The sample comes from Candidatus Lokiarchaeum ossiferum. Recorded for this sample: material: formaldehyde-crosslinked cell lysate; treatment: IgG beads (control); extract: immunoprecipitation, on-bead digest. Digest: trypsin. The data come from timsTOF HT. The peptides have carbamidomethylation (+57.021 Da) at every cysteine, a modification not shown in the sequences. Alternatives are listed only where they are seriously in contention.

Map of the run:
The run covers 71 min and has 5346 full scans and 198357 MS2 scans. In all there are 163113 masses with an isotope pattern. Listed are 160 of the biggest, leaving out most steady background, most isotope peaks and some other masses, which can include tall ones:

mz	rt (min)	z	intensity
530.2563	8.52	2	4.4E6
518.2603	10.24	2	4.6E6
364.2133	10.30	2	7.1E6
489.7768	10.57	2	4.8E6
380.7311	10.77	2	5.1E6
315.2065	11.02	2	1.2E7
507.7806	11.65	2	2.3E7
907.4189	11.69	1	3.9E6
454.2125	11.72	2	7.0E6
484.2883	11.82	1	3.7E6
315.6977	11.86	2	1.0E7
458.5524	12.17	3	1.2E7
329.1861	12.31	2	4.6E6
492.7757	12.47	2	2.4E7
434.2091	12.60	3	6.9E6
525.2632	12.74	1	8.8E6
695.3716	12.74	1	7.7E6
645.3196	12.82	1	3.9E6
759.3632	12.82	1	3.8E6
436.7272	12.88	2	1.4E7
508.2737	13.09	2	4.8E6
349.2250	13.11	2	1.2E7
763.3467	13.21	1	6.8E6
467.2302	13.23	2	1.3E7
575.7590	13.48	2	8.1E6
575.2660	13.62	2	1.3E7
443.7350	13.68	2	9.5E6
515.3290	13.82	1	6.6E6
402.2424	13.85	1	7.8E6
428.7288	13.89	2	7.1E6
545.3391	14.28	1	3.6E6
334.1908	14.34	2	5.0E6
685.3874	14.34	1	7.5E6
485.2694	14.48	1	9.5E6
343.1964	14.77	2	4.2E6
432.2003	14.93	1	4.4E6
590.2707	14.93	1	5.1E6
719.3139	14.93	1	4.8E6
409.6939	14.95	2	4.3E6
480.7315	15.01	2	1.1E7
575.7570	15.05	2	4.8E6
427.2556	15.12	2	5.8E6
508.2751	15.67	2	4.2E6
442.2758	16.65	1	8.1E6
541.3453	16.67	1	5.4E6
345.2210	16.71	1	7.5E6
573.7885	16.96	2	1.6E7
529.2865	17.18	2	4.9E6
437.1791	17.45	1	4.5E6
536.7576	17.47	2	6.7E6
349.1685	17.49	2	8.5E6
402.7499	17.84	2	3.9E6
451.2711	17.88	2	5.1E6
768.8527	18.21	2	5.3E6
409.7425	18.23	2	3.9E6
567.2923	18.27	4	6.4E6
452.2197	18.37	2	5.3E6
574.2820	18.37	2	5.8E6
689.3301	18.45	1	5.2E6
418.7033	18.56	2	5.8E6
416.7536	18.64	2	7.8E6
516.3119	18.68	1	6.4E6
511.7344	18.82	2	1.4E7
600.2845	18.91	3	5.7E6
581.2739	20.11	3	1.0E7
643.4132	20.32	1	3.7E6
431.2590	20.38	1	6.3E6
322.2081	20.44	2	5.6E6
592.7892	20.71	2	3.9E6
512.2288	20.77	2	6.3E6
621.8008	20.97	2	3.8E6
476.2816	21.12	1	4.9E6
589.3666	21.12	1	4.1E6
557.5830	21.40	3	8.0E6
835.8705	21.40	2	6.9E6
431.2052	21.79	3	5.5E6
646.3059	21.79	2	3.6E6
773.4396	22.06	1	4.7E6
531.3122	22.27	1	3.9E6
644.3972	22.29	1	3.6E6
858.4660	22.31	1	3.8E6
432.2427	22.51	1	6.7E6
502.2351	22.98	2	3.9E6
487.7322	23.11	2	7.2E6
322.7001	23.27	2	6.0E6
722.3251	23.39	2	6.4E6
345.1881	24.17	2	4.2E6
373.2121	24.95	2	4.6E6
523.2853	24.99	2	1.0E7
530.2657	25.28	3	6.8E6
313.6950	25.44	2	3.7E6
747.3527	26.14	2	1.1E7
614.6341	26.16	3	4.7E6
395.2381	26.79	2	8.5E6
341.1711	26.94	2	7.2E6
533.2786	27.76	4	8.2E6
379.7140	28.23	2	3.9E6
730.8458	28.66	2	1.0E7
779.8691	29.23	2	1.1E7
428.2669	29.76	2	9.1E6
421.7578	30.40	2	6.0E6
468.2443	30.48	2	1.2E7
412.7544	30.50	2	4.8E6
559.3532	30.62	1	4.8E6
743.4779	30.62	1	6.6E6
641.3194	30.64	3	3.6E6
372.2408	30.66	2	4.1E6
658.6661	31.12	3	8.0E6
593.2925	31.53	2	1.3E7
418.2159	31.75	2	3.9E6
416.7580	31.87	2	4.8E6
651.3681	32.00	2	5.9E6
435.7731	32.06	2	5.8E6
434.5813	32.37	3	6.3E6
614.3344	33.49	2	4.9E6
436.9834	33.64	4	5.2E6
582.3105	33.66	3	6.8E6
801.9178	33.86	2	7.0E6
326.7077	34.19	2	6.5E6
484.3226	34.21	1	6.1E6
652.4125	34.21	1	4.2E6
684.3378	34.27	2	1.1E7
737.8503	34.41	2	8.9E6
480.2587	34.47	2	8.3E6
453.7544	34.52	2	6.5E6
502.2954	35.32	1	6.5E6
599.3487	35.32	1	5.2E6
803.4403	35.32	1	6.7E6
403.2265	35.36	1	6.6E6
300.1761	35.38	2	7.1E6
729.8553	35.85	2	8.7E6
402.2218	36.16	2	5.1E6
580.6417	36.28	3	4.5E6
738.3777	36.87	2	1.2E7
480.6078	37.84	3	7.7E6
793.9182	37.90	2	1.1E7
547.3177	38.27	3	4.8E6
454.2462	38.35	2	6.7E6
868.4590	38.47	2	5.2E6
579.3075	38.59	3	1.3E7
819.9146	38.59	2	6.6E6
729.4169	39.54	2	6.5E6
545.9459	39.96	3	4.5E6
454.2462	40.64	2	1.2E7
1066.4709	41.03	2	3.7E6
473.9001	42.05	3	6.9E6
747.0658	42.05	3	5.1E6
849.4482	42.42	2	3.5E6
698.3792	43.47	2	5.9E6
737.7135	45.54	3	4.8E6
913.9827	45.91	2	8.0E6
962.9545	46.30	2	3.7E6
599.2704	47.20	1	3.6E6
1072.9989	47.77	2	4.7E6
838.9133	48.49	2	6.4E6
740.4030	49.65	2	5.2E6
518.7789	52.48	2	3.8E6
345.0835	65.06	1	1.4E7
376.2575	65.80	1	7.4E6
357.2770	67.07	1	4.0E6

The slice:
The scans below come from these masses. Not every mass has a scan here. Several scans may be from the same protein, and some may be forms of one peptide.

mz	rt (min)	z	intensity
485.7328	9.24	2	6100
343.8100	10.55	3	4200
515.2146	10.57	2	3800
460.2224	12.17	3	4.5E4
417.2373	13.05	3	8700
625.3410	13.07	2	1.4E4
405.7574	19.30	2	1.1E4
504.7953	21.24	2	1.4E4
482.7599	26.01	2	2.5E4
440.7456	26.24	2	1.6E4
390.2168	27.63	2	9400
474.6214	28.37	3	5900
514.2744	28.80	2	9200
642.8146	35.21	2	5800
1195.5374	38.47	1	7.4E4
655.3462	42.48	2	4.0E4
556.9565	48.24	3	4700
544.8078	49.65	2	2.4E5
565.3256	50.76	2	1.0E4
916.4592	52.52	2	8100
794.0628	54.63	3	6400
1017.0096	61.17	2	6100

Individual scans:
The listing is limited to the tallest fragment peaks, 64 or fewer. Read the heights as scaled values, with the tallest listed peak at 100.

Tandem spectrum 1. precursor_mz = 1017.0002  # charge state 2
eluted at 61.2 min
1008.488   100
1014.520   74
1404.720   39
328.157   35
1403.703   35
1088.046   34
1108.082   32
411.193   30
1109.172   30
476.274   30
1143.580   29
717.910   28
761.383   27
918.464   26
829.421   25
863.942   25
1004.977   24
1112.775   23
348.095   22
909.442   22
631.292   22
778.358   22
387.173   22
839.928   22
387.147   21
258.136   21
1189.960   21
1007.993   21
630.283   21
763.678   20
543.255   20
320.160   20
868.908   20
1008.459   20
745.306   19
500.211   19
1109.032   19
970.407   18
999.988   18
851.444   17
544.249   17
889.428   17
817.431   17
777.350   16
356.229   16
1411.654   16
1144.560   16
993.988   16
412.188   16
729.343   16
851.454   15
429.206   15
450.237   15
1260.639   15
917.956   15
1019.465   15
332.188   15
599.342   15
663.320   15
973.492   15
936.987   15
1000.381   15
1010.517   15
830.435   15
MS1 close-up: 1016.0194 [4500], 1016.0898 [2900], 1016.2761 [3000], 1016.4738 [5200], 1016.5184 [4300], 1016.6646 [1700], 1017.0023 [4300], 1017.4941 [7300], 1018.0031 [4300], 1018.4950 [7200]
Peak labels: y4 at 476.274, y7 at 851.454, y8 at 1014.520, y11 at 1403.703, b3 at 328.157, b4 at 429.206, b5 at 543.255, b6 at 630.283, b7 at 777.350, b9 at 1019.465, b4-H2O at 411.193, b4-NH3 at 412.188, precursor-H2O(2+) at 1007.993, precursor-NH3(2+) at 1008.488
Suggested sequence: AQQTNSFLEYDLFSLEK (confidence 99%)
Source protein: Methyltransferase type 11 domain-containing protein (NEF87_004355, A0ABY6HX13)

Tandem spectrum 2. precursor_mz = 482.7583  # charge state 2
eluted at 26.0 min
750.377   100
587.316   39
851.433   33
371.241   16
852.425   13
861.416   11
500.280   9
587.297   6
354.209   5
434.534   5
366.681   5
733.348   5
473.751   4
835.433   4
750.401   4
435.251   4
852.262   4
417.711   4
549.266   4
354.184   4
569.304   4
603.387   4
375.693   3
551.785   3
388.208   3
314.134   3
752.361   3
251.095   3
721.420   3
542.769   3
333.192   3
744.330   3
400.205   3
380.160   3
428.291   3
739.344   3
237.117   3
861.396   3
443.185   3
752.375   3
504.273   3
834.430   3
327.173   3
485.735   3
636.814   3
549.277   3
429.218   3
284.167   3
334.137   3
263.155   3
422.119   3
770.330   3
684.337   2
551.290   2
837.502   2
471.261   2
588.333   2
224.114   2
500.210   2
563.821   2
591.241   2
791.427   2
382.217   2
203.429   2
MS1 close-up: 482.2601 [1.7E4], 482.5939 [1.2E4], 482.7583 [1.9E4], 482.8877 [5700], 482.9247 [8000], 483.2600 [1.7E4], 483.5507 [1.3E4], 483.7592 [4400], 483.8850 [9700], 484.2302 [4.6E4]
Peak labels: y3 at 371.241, y4 at 500.280, y5 at 587.316, y6 at 750.377, y6(2+) at 375.693, y7 at 851.433, y5-H2O at 569.304, y6-NH3 at 733.348, precursor-H2O(2+) at 473.751, internal SEP at 314.134
Suggested sequence: LTYSEPVR (confidence 99%)
Source protein: Proteasome subunit alpha (NEF87_003031, A0ABY6HTK3)

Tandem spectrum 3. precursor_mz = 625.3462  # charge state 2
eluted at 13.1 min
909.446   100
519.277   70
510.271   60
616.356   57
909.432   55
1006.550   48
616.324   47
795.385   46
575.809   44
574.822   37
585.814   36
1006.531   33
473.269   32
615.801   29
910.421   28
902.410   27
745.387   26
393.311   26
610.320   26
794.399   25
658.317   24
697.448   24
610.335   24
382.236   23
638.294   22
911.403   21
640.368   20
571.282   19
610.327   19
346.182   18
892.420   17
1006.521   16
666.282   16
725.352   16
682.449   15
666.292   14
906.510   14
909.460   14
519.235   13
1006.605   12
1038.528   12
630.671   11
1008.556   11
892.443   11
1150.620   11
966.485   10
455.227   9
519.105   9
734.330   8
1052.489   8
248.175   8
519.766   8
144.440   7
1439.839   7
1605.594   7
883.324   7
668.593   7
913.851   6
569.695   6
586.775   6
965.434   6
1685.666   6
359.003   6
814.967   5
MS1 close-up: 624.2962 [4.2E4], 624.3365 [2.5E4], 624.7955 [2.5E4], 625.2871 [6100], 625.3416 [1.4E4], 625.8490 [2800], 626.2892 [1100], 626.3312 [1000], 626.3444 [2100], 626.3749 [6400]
Peak labels: y4 at 473.269, y5 at 610.327, y6 at 725.352, y8 at 909.446, y8(2+) at 455.227, y9(2+) at 519.277, y10 at 1150.620, y10(2+) at 575.809, b6 at 640.368, b9 at 1006.531, y8-NH3 at 892.420, y9-H2O(2+) at 510.271, internal PSDHQT at 666.282
Suggested sequence: VIKPSDHQTPK (confidence 99%)
Source protein: CoB--CoM heterodisulfide reductase iron-sulfur subunit A (NEF87_002030, A0ABY6HQG4)

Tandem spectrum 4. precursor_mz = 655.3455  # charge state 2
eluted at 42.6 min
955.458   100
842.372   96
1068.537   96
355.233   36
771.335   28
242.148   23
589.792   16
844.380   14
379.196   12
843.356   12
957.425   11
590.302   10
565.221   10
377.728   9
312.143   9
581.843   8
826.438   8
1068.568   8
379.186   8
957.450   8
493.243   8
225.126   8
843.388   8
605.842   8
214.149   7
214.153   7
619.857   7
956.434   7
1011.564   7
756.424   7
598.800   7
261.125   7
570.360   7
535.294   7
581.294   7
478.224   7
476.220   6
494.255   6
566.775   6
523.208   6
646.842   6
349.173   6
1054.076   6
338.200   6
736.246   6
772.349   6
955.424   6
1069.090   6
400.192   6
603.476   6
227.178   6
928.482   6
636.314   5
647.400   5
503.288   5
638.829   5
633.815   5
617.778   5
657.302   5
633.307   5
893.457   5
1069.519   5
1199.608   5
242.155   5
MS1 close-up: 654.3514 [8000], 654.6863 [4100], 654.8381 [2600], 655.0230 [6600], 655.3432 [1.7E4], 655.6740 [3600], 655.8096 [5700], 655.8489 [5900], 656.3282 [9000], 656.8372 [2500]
Peak labels: y3 at 379.196, y4 at 493.243, y6 at 771.335, y7 at 842.372, y8 at 955.458, y8(2+) at 478.224, y9 at 1068.537, y10(2+) at 598.800, b2 at 242.148, b3 at 355.233, y2-NH3 at 261.125, y4-NH3 at 476.220, y10-H2O(2+) at 589.792, b2-NH3 at 225.126, a2 at 214.153, precursor-NH3(2+) at 646.842
Suggested sequence: IQILADYNTMK (confidence 99%)
Source protein: Aminopeptidase (NEF87_000897, A0ABY6HM77)

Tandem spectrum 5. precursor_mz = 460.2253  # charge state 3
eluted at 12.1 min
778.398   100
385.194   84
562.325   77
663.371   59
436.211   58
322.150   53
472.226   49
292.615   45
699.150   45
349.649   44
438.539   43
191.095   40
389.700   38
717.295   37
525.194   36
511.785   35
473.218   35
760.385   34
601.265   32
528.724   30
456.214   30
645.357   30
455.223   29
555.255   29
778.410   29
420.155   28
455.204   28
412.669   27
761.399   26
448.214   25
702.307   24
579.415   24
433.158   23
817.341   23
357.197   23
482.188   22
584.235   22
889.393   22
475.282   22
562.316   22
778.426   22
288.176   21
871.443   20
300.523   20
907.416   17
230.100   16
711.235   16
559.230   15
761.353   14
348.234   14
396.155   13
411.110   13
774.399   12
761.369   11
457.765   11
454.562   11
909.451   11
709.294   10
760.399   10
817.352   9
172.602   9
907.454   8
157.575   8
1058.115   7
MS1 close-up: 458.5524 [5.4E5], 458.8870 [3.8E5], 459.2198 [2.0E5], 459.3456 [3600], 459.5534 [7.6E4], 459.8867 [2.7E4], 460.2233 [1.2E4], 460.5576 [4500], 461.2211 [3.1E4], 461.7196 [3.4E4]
Peak labels: y4 at 475.282, y5 at 562.316, y6 at 663.371, y7 at 778.398, y7(2+) at 389.700, y8 at 907.454, b3 at 385.194, b4 at 472.226, b5 at 601.265, b7 at 817.341, y6-H2O at 645.357, y7-H2O at 760.385, y7-NH3 at 761.369, b4-NH3 at 455.204, b5-NH3 at 584.235, b6-H2O(2+) at 349.649, a3 at 357.197, internal SEDT at 433.158
Suggested sequence: RNNSEDTSQISK (confidence 99%)
Source protein: site-specific DNA-methyltransferase (adenine-specific) (NEF87_000479, A0ABY6HNP7)

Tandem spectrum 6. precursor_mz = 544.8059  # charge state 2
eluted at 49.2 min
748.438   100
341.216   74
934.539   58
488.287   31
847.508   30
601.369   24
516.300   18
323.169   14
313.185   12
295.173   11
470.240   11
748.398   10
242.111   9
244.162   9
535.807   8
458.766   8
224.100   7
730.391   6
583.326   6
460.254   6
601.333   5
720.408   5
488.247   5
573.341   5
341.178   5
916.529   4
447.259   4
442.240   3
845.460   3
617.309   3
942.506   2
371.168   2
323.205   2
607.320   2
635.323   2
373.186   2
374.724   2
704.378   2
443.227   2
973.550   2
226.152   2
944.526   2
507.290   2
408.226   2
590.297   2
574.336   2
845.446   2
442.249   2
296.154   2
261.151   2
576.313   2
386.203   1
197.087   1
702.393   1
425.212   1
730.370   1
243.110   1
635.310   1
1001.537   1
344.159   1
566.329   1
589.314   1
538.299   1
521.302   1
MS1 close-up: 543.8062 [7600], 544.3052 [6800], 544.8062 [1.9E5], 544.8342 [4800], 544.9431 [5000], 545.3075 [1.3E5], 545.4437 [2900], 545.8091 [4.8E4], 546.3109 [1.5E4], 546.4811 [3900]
Peak labels: y2 at 244.162, y3 at 341.216, y4 at 488.287, y5 at 601.369, y6 at 748.438, y6(2+) at 374.724, y7 at 847.508, y8 at 934.539, y9(2+) at 516.300, b3 at 242.111, b4 at 341.178, b5 at 488.247, b6 at 601.333, b7 at 748.398, b8 at 845.460, b9 at 942.506, y3-H2O at 323.205, y8-H2O at 916.529, y8-H2O(2+) at 458.766, y9-H2O(2+) at 507.290, b3-H2O at 224.100, b4-H2O at 323.169, b5-H2O at 470.240, b6-H2O at 583.326, b7-H2O at 730.391, a4 at 313.185, a5 at 460.254, a6 at 573.341, a7 at 720.408, precursor-H2O(2+) at 535.807, internal FIF at 408.226, internal SVFI at 447.259
Suggested sequence: GPSVFIFPPK (confidence 99%)

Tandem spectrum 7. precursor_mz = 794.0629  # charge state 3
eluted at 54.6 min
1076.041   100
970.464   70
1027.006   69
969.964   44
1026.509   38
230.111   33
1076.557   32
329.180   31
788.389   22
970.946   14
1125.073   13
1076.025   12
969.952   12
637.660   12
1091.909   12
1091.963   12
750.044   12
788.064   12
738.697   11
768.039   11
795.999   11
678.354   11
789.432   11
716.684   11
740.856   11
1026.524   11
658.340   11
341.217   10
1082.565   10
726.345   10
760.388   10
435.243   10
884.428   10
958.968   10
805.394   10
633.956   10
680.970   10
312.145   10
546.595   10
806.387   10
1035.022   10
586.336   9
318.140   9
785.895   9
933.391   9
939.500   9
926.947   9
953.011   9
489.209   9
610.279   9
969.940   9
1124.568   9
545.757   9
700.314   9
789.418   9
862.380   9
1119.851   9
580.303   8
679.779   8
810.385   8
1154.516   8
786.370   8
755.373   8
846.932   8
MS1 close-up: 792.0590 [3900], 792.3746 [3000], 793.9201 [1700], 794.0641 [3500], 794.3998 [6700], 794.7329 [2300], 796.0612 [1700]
Peak labels: y4 at 318.140, y14(2+) at 740.856, y15(2+) at 805.394, y18(2+) at 969.964, y19(2+) at 1026.509, y20(2+) at 1076.041, b2 at 230.111, b3 at 329.180, b6 at 658.340, b21(2+) at 1124.568, b9-NH3 at 970.464, b10-H2O at 1082.565, precursor-H2O(3+) at 788.064, precursor-NH3(3+) at 788.389, internal QVL at 341.217, y19(2+)+i at 1027.006, b21(2+)+i at 1125.073
Suggested sequence: TQVLSELESLKPWEVHGEGGAN (confidence 90%)
Source protein: CoB--CoM heterodisulfide reductase iron-sulfur subunit A (NEF87_002030, A0ABY6HQG4)

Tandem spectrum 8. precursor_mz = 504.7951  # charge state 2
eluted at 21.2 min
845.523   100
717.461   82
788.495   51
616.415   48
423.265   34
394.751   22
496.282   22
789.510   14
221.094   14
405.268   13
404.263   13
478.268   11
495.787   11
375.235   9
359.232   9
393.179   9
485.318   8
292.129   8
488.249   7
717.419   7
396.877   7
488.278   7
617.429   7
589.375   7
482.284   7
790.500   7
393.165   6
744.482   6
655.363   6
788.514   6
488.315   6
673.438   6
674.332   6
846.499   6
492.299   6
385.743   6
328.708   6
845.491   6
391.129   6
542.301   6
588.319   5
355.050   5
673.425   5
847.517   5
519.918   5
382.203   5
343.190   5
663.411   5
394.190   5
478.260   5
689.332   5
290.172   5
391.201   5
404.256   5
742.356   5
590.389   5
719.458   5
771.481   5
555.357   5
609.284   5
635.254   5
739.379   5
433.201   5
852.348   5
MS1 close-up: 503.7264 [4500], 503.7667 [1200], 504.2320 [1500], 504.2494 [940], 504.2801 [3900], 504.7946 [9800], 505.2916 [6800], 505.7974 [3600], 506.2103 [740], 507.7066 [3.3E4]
Peak labels: y3 at 404.263, y5 at 616.415, y6 at 717.461, y6(2+) at 359.232, y7 at 788.495, y7(2+) at 394.751, y8 at 845.523, y8(2+) at 423.265, b2 at 221.094, b3 at 292.129, b4 at 393.179, y4-H2O at 485.318, y7-NH3 at 771.481, y7-H2O(2+) at 385.743, b5-H2O at 488.249, precursor-H2O(2+) at 495.787, precursor-NH3(2+) at 496.282
Suggested sequence: YGATLVTRK (confidence 98%)
Source protein: Proteasome subunit alpha (NEF87_003031, A0ABY6HTK3)

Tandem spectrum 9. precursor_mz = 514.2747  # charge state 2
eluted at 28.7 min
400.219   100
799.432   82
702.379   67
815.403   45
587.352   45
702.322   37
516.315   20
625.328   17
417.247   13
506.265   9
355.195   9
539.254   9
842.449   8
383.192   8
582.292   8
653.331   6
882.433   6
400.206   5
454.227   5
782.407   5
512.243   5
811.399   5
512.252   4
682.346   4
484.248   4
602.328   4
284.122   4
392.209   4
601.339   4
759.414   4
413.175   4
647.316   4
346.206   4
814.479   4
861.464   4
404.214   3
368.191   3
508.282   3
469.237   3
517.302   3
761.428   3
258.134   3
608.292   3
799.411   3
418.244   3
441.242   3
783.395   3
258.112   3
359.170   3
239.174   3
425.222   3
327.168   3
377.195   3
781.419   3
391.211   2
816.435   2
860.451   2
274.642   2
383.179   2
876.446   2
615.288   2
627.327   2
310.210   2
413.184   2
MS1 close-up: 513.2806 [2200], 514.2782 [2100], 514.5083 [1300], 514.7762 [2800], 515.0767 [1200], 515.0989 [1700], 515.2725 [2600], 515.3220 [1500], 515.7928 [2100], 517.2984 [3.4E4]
Peak labels: y3 at 346.206, y4 at 417.247, y5 at 516.315, y6 at 587.352, y7 at 702.379, y8 at 799.432, y8(2+) at 400.219, b7 at 682.346, y8-H2O at 781.419, y8-NH3 at 782.407, y8-H2O(2+) at 391.211, internal PDAV at 383.192, internal PDAVAQ at 582.292
Suggested sequence: DIPDAVAQAK (confidence 99%)
Source protein: CoB--CoM heterodisulfide reductase iron-sulfur subunit A (NEF87_002030, A0ABY6HQG4)

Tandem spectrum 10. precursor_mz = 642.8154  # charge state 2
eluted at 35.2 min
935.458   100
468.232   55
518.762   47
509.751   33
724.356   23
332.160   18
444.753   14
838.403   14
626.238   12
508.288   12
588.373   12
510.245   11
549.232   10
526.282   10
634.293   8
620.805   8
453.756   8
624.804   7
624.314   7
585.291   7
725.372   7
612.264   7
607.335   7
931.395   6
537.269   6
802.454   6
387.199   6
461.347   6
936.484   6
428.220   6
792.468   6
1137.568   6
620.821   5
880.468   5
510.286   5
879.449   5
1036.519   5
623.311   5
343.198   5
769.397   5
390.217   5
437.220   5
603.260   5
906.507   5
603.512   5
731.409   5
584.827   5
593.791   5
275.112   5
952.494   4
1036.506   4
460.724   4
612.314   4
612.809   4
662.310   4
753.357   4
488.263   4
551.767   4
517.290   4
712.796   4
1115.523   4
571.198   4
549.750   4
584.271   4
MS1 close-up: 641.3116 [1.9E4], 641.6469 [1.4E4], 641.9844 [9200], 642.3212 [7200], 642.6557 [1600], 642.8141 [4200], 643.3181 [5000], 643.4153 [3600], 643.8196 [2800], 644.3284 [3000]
Peak labels: y4 at 508.288, y5 at 623.311, y6 at 724.356, y7 at 838.403, y8 at 935.458, y8(2+) at 468.232, y9 at 1036.506, y9(2+) at 518.762, y10 at 1137.568, b6 at 662.310, y9-H2O(2+) at 509.751, y9-NH3(2+) at 510.245, b3-H2O at 332.160, precursor-NH3(2+) at 634.293
Suggested sequence: FTTPNTDLGYR (confidence 99%)
Source protein: Methyltransferase type 11 domain-containing protein (NEF87_004355, A0ABY6HX13)

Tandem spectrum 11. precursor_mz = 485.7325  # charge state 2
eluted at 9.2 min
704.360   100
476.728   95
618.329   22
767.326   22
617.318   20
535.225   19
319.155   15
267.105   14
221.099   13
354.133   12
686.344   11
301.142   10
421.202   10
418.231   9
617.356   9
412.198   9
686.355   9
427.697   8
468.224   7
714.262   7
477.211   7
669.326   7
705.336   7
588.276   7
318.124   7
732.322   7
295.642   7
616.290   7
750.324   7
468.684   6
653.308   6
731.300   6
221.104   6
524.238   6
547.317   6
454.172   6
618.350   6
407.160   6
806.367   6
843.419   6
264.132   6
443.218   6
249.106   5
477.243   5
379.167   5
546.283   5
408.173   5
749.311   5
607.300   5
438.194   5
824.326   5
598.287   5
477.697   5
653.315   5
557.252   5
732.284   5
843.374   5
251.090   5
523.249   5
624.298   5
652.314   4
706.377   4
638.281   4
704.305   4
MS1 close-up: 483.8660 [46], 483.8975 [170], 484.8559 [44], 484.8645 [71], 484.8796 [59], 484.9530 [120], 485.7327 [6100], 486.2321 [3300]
Peak labels: y3 at 319.155, y4 at 418.231, y5 at 546.283, y6 at 617.318, y7 at 704.360, y8(2+) at 421.202, b2 at 267.105, b3 at 354.133, b6 at 652.314, b7 at 767.326, y7-H2O at 686.344, y8-H2O(2+) at 412.198, b4-H2O at 407.160, b5-H2O at 535.225, b7-H2O at 749.311, precursor-H2O(2+) at 476.728, precursor-NH3(2+) at 477.211
Suggested sequence: EHSAQVDGK (confidence 99%)
Source protein: ATP-dependent RNA helicase SrmB (NEF87_000481, A0ABY6HL95)

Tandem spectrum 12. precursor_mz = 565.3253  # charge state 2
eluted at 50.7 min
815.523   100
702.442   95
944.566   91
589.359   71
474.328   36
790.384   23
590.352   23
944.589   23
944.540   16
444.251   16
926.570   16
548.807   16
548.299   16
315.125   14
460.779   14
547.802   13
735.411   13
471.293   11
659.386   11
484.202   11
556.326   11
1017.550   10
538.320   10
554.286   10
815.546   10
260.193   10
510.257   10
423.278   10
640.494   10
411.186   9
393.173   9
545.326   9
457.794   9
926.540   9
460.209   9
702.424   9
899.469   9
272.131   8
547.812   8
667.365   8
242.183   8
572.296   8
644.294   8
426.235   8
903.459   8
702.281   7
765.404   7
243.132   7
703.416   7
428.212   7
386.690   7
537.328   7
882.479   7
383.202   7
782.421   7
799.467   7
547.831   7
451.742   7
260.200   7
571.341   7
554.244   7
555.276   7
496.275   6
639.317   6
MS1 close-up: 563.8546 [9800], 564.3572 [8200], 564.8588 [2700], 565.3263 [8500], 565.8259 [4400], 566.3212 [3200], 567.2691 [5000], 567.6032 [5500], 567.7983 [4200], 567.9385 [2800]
Peak labels: y2 at 260.200, y4 at 474.328, y5 at 589.359, y6 at 702.442, y7 at 815.523, y8 at 944.566, b3 at 315.125, b4 at 428.212, y5-H2O at 571.341, y8-H2O at 926.570, b4-NH3 at 411.186, precursor-H2O(2+) at 556.326, internal EL at 243.132
Suggested sequence: GQELLDTILK (confidence 99%)
Source protein: Aminopeptidase (NEF87_000897, A0ABY6HM77)

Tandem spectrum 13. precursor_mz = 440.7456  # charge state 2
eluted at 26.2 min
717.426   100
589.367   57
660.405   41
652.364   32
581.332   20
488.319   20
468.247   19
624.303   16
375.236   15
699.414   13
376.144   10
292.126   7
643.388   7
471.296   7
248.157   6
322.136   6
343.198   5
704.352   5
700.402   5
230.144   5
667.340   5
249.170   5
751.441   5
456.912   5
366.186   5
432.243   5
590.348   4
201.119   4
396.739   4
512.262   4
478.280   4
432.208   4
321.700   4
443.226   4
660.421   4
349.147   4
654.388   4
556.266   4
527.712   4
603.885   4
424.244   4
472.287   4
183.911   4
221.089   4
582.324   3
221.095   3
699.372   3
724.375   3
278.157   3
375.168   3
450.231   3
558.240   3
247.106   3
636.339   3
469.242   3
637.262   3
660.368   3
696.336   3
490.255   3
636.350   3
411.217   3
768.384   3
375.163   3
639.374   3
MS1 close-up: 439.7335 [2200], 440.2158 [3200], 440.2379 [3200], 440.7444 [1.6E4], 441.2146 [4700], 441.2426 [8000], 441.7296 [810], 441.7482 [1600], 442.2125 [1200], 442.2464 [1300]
Against scan 8, the neutral mass is about 128.10 Da lighter. The peaks in common include that scan's b2. Moved by the same mass: that scan's y5 to 488.319 (y4 here), y6 to 589.367 (y5 here), y7 to 660.405 (y6 here), y8 to 717.426 (y7 here).
Peak labels: y3 at 375.236, y4 at 488.319, y5 at 589.367, y6 at 660.405, y7 at 717.426, b2 at 221.089, y4-NH3 at 471.296, y6-H2O(2+) at 321.700, y7-H2O at 699.414, y7-NH3 at 700.402, b4-H2O at 375.168, internal GATL at 343.198
Suggested sequence: YGATLVTR (confidence 99%)
Source protein: Proteasome subunit alpha (NEF87_003031, A0ABY6HTK3)

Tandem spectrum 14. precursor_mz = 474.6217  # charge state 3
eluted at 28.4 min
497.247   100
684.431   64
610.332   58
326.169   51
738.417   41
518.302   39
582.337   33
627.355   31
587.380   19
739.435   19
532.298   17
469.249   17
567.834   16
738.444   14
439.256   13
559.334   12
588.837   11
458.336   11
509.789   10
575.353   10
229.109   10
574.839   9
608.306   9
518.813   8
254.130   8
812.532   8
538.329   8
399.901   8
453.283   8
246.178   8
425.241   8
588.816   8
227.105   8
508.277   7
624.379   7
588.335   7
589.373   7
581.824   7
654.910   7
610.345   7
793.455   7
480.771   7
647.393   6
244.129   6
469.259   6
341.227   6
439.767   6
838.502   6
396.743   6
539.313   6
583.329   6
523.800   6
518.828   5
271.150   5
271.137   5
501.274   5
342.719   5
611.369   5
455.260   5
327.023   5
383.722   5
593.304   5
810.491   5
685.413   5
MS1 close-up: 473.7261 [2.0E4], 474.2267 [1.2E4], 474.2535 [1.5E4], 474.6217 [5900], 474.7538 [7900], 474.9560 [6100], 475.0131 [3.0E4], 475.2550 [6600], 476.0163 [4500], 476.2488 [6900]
Peak labels: y2 at 246.178, y4 at 458.336, y5 at 587.380, y6 at 684.431, y6(2+) at 342.719, y7 at 812.532, b2 at 271.150, b4 at 497.247, b5 at 610.332, b6 at 738.417, b9(2+) at 532.298, b10(2+) at 588.837, y9-H2O(2+) at 518.828, y10-NH3(2+) at 567.834, b5-NH3 at 593.304, a4 at 469.249, a5 at 582.337, internal PE at 227.105, internal PEV at 326.169, internal PEVI at 439.256
Suggested sequence: NRPEIKPEVIVK (confidence 99%)
Source protein: HEAT repeat domain-containing protein (NEF87_002451, A0ABY6HRN5)

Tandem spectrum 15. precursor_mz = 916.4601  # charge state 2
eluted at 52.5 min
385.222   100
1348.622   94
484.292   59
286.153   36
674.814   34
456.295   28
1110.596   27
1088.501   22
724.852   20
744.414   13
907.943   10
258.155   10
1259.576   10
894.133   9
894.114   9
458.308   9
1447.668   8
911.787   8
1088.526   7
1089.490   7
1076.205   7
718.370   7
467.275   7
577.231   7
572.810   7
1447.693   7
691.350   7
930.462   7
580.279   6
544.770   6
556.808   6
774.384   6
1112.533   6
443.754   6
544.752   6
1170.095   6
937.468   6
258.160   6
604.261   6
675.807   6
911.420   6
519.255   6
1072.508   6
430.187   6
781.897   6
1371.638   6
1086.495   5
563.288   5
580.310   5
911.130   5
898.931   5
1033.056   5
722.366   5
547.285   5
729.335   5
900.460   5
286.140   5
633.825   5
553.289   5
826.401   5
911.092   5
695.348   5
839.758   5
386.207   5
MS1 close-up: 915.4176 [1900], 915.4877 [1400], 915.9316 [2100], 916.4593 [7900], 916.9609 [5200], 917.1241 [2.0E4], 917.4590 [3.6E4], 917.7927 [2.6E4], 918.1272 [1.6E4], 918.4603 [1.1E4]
Peak labels: y10 at 1088.501, y10(2+) at 544.752, y12 at 1348.622, y12(2+) at 674.814, y13 at 1447.693, b2 at 286.153, b3 at 385.222, b4 at 484.292, b6 at 744.414, a2 at 258.160, a4 at 456.295, precursor-NH3(2+) at 907.943
Suggested sequence: WVVVPYPCDALAQDAK (confidence 90%)
Source protein: Aminopeptidase (NEF87_000897, A0ABY6HM77)

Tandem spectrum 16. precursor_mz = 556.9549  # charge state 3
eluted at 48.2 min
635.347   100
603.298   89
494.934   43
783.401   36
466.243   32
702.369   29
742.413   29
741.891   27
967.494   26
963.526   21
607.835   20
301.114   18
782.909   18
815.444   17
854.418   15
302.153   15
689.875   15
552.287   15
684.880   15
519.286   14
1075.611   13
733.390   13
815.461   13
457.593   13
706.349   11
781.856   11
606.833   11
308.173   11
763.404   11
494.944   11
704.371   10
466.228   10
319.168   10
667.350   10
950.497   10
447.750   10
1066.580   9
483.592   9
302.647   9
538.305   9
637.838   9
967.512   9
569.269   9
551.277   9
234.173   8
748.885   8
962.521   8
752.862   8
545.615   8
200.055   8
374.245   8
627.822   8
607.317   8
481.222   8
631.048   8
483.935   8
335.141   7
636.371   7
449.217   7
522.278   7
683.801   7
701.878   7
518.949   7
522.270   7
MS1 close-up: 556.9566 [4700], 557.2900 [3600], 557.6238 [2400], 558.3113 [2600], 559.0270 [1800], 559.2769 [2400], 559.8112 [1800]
Peak labels: y3 at 319.168, y4 at 466.243, y5 at 603.298, y5(2+) at 302.153, y6 at 702.369, y7 at 815.444, y8 at 962.521, y9 at 1075.611, y9(2+) at 538.305, y10(2+) at 606.833, y11(2+) at 635.347, y12(2+) at 684.880, y13(2+) at 741.891, y13(3+) at 494.934, b3 at 301.114, b8 at 854.418, b9 at 967.494, b10 at 1066.580, y4-NH3 at 449.217, y13-NH3(2+) at 733.390, b12-NH3(2+) at 667.350, precursor-NH3(3+) at 551.277, internal GHL at 308.173, internal LFL at 374.245
Suggested sequence: DANVGHLFLVHFSGR (confidence 99%)
Source protein: Ribonuclease Z (rnz, A0ABY6HND0)

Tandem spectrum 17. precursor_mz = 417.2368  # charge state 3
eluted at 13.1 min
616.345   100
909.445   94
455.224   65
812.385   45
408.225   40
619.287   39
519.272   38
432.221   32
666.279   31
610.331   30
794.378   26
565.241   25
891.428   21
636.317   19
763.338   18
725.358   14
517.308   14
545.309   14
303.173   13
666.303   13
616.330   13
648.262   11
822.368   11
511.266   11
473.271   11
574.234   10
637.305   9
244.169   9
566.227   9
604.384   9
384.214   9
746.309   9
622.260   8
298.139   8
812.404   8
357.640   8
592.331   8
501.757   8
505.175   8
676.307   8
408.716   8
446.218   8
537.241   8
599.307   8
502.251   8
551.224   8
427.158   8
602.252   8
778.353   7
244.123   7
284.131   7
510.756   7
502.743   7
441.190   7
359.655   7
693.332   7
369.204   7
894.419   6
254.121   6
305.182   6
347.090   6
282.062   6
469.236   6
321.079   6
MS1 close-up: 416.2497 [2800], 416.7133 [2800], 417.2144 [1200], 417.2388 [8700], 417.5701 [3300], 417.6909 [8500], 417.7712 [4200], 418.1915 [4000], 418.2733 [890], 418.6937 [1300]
Same neutral mass as scan 3, in a different charge state and at about the same time. Recurring here: scan 3's y4, y5, y6, y8, y8(2+) and y9(2+).
Peak labels: y2 at 244.169, y4 at 473.271, y5 at 610.331, y6 at 725.358, y7 at 812.385, y8 at 909.445, y8(2+) at 455.224, y9(2+) at 519.272, y10(3+) at 384.214, y7-H2O at 794.378, y8-H2O at 891.428, y8-H2O(2+) at 446.218, y9-NH3(2+) at 510.756, internal PSDHQ at 565.241
Suggested sequence: VIKPSDHQTPK (confidence 99%)
Source protein: CoB--CoM heterodisulfide reductase iron-sulfur subunit A (NEF87_002030, A0ABY6HQG4)

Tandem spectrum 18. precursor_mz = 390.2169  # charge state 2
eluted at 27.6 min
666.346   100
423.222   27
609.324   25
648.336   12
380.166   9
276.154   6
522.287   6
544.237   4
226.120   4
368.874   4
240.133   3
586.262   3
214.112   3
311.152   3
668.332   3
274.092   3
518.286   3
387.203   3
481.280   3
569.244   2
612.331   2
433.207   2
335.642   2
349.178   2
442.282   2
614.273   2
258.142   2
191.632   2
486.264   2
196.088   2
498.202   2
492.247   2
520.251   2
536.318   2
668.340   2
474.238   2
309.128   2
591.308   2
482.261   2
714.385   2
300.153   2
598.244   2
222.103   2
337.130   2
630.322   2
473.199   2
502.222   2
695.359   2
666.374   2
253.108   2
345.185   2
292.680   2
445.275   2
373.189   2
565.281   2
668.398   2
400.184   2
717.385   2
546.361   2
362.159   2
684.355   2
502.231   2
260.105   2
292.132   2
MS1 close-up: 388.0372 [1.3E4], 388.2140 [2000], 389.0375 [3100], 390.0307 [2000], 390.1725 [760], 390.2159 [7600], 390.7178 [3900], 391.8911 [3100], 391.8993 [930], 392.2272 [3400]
Peak labels: y2 at 276.154, y3 at 423.222, y4 at 522.287, y5 at 609.324, y6 at 666.346, b3 at 258.142, y5-H2O at 591.308, y6-H2O at 648.336, b3-H2O at 240.133, b5-H2O at 486.264
Suggested sequence: IGSVFEK (confidence 98%)
Source protein: CoB--CoM heterodisulfide reductase iron-sulfur subunit A (NEF87_002030, A0ABY6HQG4)

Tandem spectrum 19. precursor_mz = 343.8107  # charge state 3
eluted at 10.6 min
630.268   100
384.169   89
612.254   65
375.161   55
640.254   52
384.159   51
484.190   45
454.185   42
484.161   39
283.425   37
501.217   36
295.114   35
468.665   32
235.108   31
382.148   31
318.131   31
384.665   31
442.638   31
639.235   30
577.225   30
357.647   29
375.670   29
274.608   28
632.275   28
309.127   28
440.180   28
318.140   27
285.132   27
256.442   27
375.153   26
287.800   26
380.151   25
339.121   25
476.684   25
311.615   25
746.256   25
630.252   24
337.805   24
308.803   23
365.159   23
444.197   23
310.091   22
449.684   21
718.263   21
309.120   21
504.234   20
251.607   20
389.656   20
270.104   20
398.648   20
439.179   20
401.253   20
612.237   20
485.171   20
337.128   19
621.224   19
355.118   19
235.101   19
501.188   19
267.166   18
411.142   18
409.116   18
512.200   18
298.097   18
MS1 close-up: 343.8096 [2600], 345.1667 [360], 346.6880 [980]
Peak labels: y3 at 444.197, y4 at 501.217, y5 at 630.268, y6(2+) at 384.169, b6 at 746.256, y4-NH3 at 484.190, y5-H2O at 612.254, y6-H2O(2+) at 375.161, b3-H2O at 382.148, a2 at 235.108, a6 at 718.263, precursor-H2O(3+) at 337.805, internal GCH at 355.118, internal HEGC at 484.161
Suggested sequence: DFHEGCHK (confidence 99%)
Source protein: CoB--CoM heterodisulfide reductase iron-sulfur subunit A (NEF87_002030, A0ABY6HQG4)

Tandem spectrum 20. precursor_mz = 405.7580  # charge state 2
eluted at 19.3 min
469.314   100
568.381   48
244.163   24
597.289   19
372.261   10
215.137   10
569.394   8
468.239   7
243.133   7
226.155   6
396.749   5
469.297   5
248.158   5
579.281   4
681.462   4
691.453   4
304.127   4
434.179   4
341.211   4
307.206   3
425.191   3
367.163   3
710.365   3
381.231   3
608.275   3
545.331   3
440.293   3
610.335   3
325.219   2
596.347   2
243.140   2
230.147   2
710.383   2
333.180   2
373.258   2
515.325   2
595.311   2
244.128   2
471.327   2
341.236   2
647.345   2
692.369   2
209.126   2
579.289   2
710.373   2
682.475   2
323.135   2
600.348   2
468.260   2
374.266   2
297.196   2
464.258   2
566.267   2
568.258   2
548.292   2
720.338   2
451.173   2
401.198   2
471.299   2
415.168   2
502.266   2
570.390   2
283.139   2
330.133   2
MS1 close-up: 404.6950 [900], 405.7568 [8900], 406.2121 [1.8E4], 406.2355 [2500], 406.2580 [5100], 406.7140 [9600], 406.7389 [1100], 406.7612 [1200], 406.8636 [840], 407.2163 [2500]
Peak labels: y2 at 244.163, y3 at 372.261, y4 at 469.314, y5 at 568.381, y6 at 681.462, y6(2+) at 341.236, b2 at 243.133, y2-H2O at 226.155, a2 at 215.137, precursor-H2O(2+) at 396.749
Suggested sequence: ELVPKPK (confidence 99%)
Source protein: Small ribosomal subunit protein eS27 (rps27e, A0ABY6HP28)

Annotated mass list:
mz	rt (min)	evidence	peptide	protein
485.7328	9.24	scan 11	EHSAQVDGK	ATP-dependent RNA helicase SrmB (A0ABY6HL95)
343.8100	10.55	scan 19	DFHEGCHK	CoB--CoM heterodisulfide reductase iron-sulfur subunit A (A0ABY6HQG4)
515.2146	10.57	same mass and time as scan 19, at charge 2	DFHEGCHK	CoB--CoM heterodisulfide reductase iron-sulfur subunit A (A0ABY6HQG4)
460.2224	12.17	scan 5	RNNSEDTSQISK	site-specific DNA-methyltransferase (adenine-specific) (A0ABY6HNP7)
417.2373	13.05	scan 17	VIKPSDHQTPK	CoB--CoM heterodisulfide reductase iron-sulfur subunit A (A0ABY6HQG4)
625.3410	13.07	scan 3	VIKPSDHQTPK	CoB--CoM heterodisulfide reductase iron-sulfur subunit A (A0ABY6HQG4)
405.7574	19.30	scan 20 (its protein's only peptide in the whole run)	ELVPKPK	rps27e (rests on one peptide)
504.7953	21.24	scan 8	YGATLVTRK	Proteasome subunit alpha (A0ABY6HTK3)
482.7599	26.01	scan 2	LTYSEPVR	Proteasome subunit alpha (A0ABY6HTK3)
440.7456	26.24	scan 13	YGATLVTR	Proteasome subunit alpha (A0ABY6HTK3)
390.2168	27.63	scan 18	IGSVFEK	CoB--CoM heterodisulfide reductase iron-sulfur subunit A (A0ABY6HQG4)
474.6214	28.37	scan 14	NRPEIKPEVIVK	HEAT repeat domain-containing protein (A0ABY6HRN5)
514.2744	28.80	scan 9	DIPDAVAQAK	CoB--CoM heterodisulfide reductase iron-sulfur subunit A (A0ABY6HQG4)
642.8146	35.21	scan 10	FTTPNTDLGYR	Methyltransferase type 11 domain-containing protein (A0ABY6HX13)
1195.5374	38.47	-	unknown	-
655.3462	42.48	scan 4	IQILADYNTMK	Aminopeptidase (A0ABY6HM77)
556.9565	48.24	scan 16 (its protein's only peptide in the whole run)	DANVGHLFLVHFSGR	rnz (rests on one peptide)
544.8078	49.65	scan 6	GPSVFIFPPK	-
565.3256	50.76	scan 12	GQELLDTILK	Aminopeptidase (A0ABY6HM77)
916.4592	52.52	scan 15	WVVVPYPCDALAQDAK	Aminopeptidase (A0ABY6HM77)
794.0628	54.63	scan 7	TQVLSELESLKPWEVHGEGGAN	CoB--CoM heterodisulfide reductase iron-sulfur subunit A (A0ABY6HQG4)
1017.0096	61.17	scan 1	AQQTNSFLEYDLFSLEK	Methyltransferase type 11 domain-containing protein (A0ABY6HX13)

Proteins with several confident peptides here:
- Scans 1 and 10: 2 peptides of Methyltransferase type 11 domain-containing protein (NEF87_004355, A0ABY6HX13). These scans cover residues 72-88 and 132-142 of its 294 residues.
- Scans 2, 8 and 13: 3 peptides of Proteasome subunit alpha (NEF87_003031, A0ABY6HTK3). These scans cover residues 46-54 and 102-109 of its 236 residues.
- Scans 3, 7, 9, 17, 18 and 19: 5 peptides of CoB--CoM heterodisulfide reductase iron-sulfur subunit A (NEF87_002030, A0ABY6HQG4). These scans cover residues 371-381, 393-400, 460-466, 548-557 and 640-661 of its 661 residues.
- Scans 4, 12 and 15: 3 peptides of Aminopeptidase (NEF87_000897, A0ABY6HM77). These scans cover residues 91-101, 137-152 and 275-284 of its 369 residues.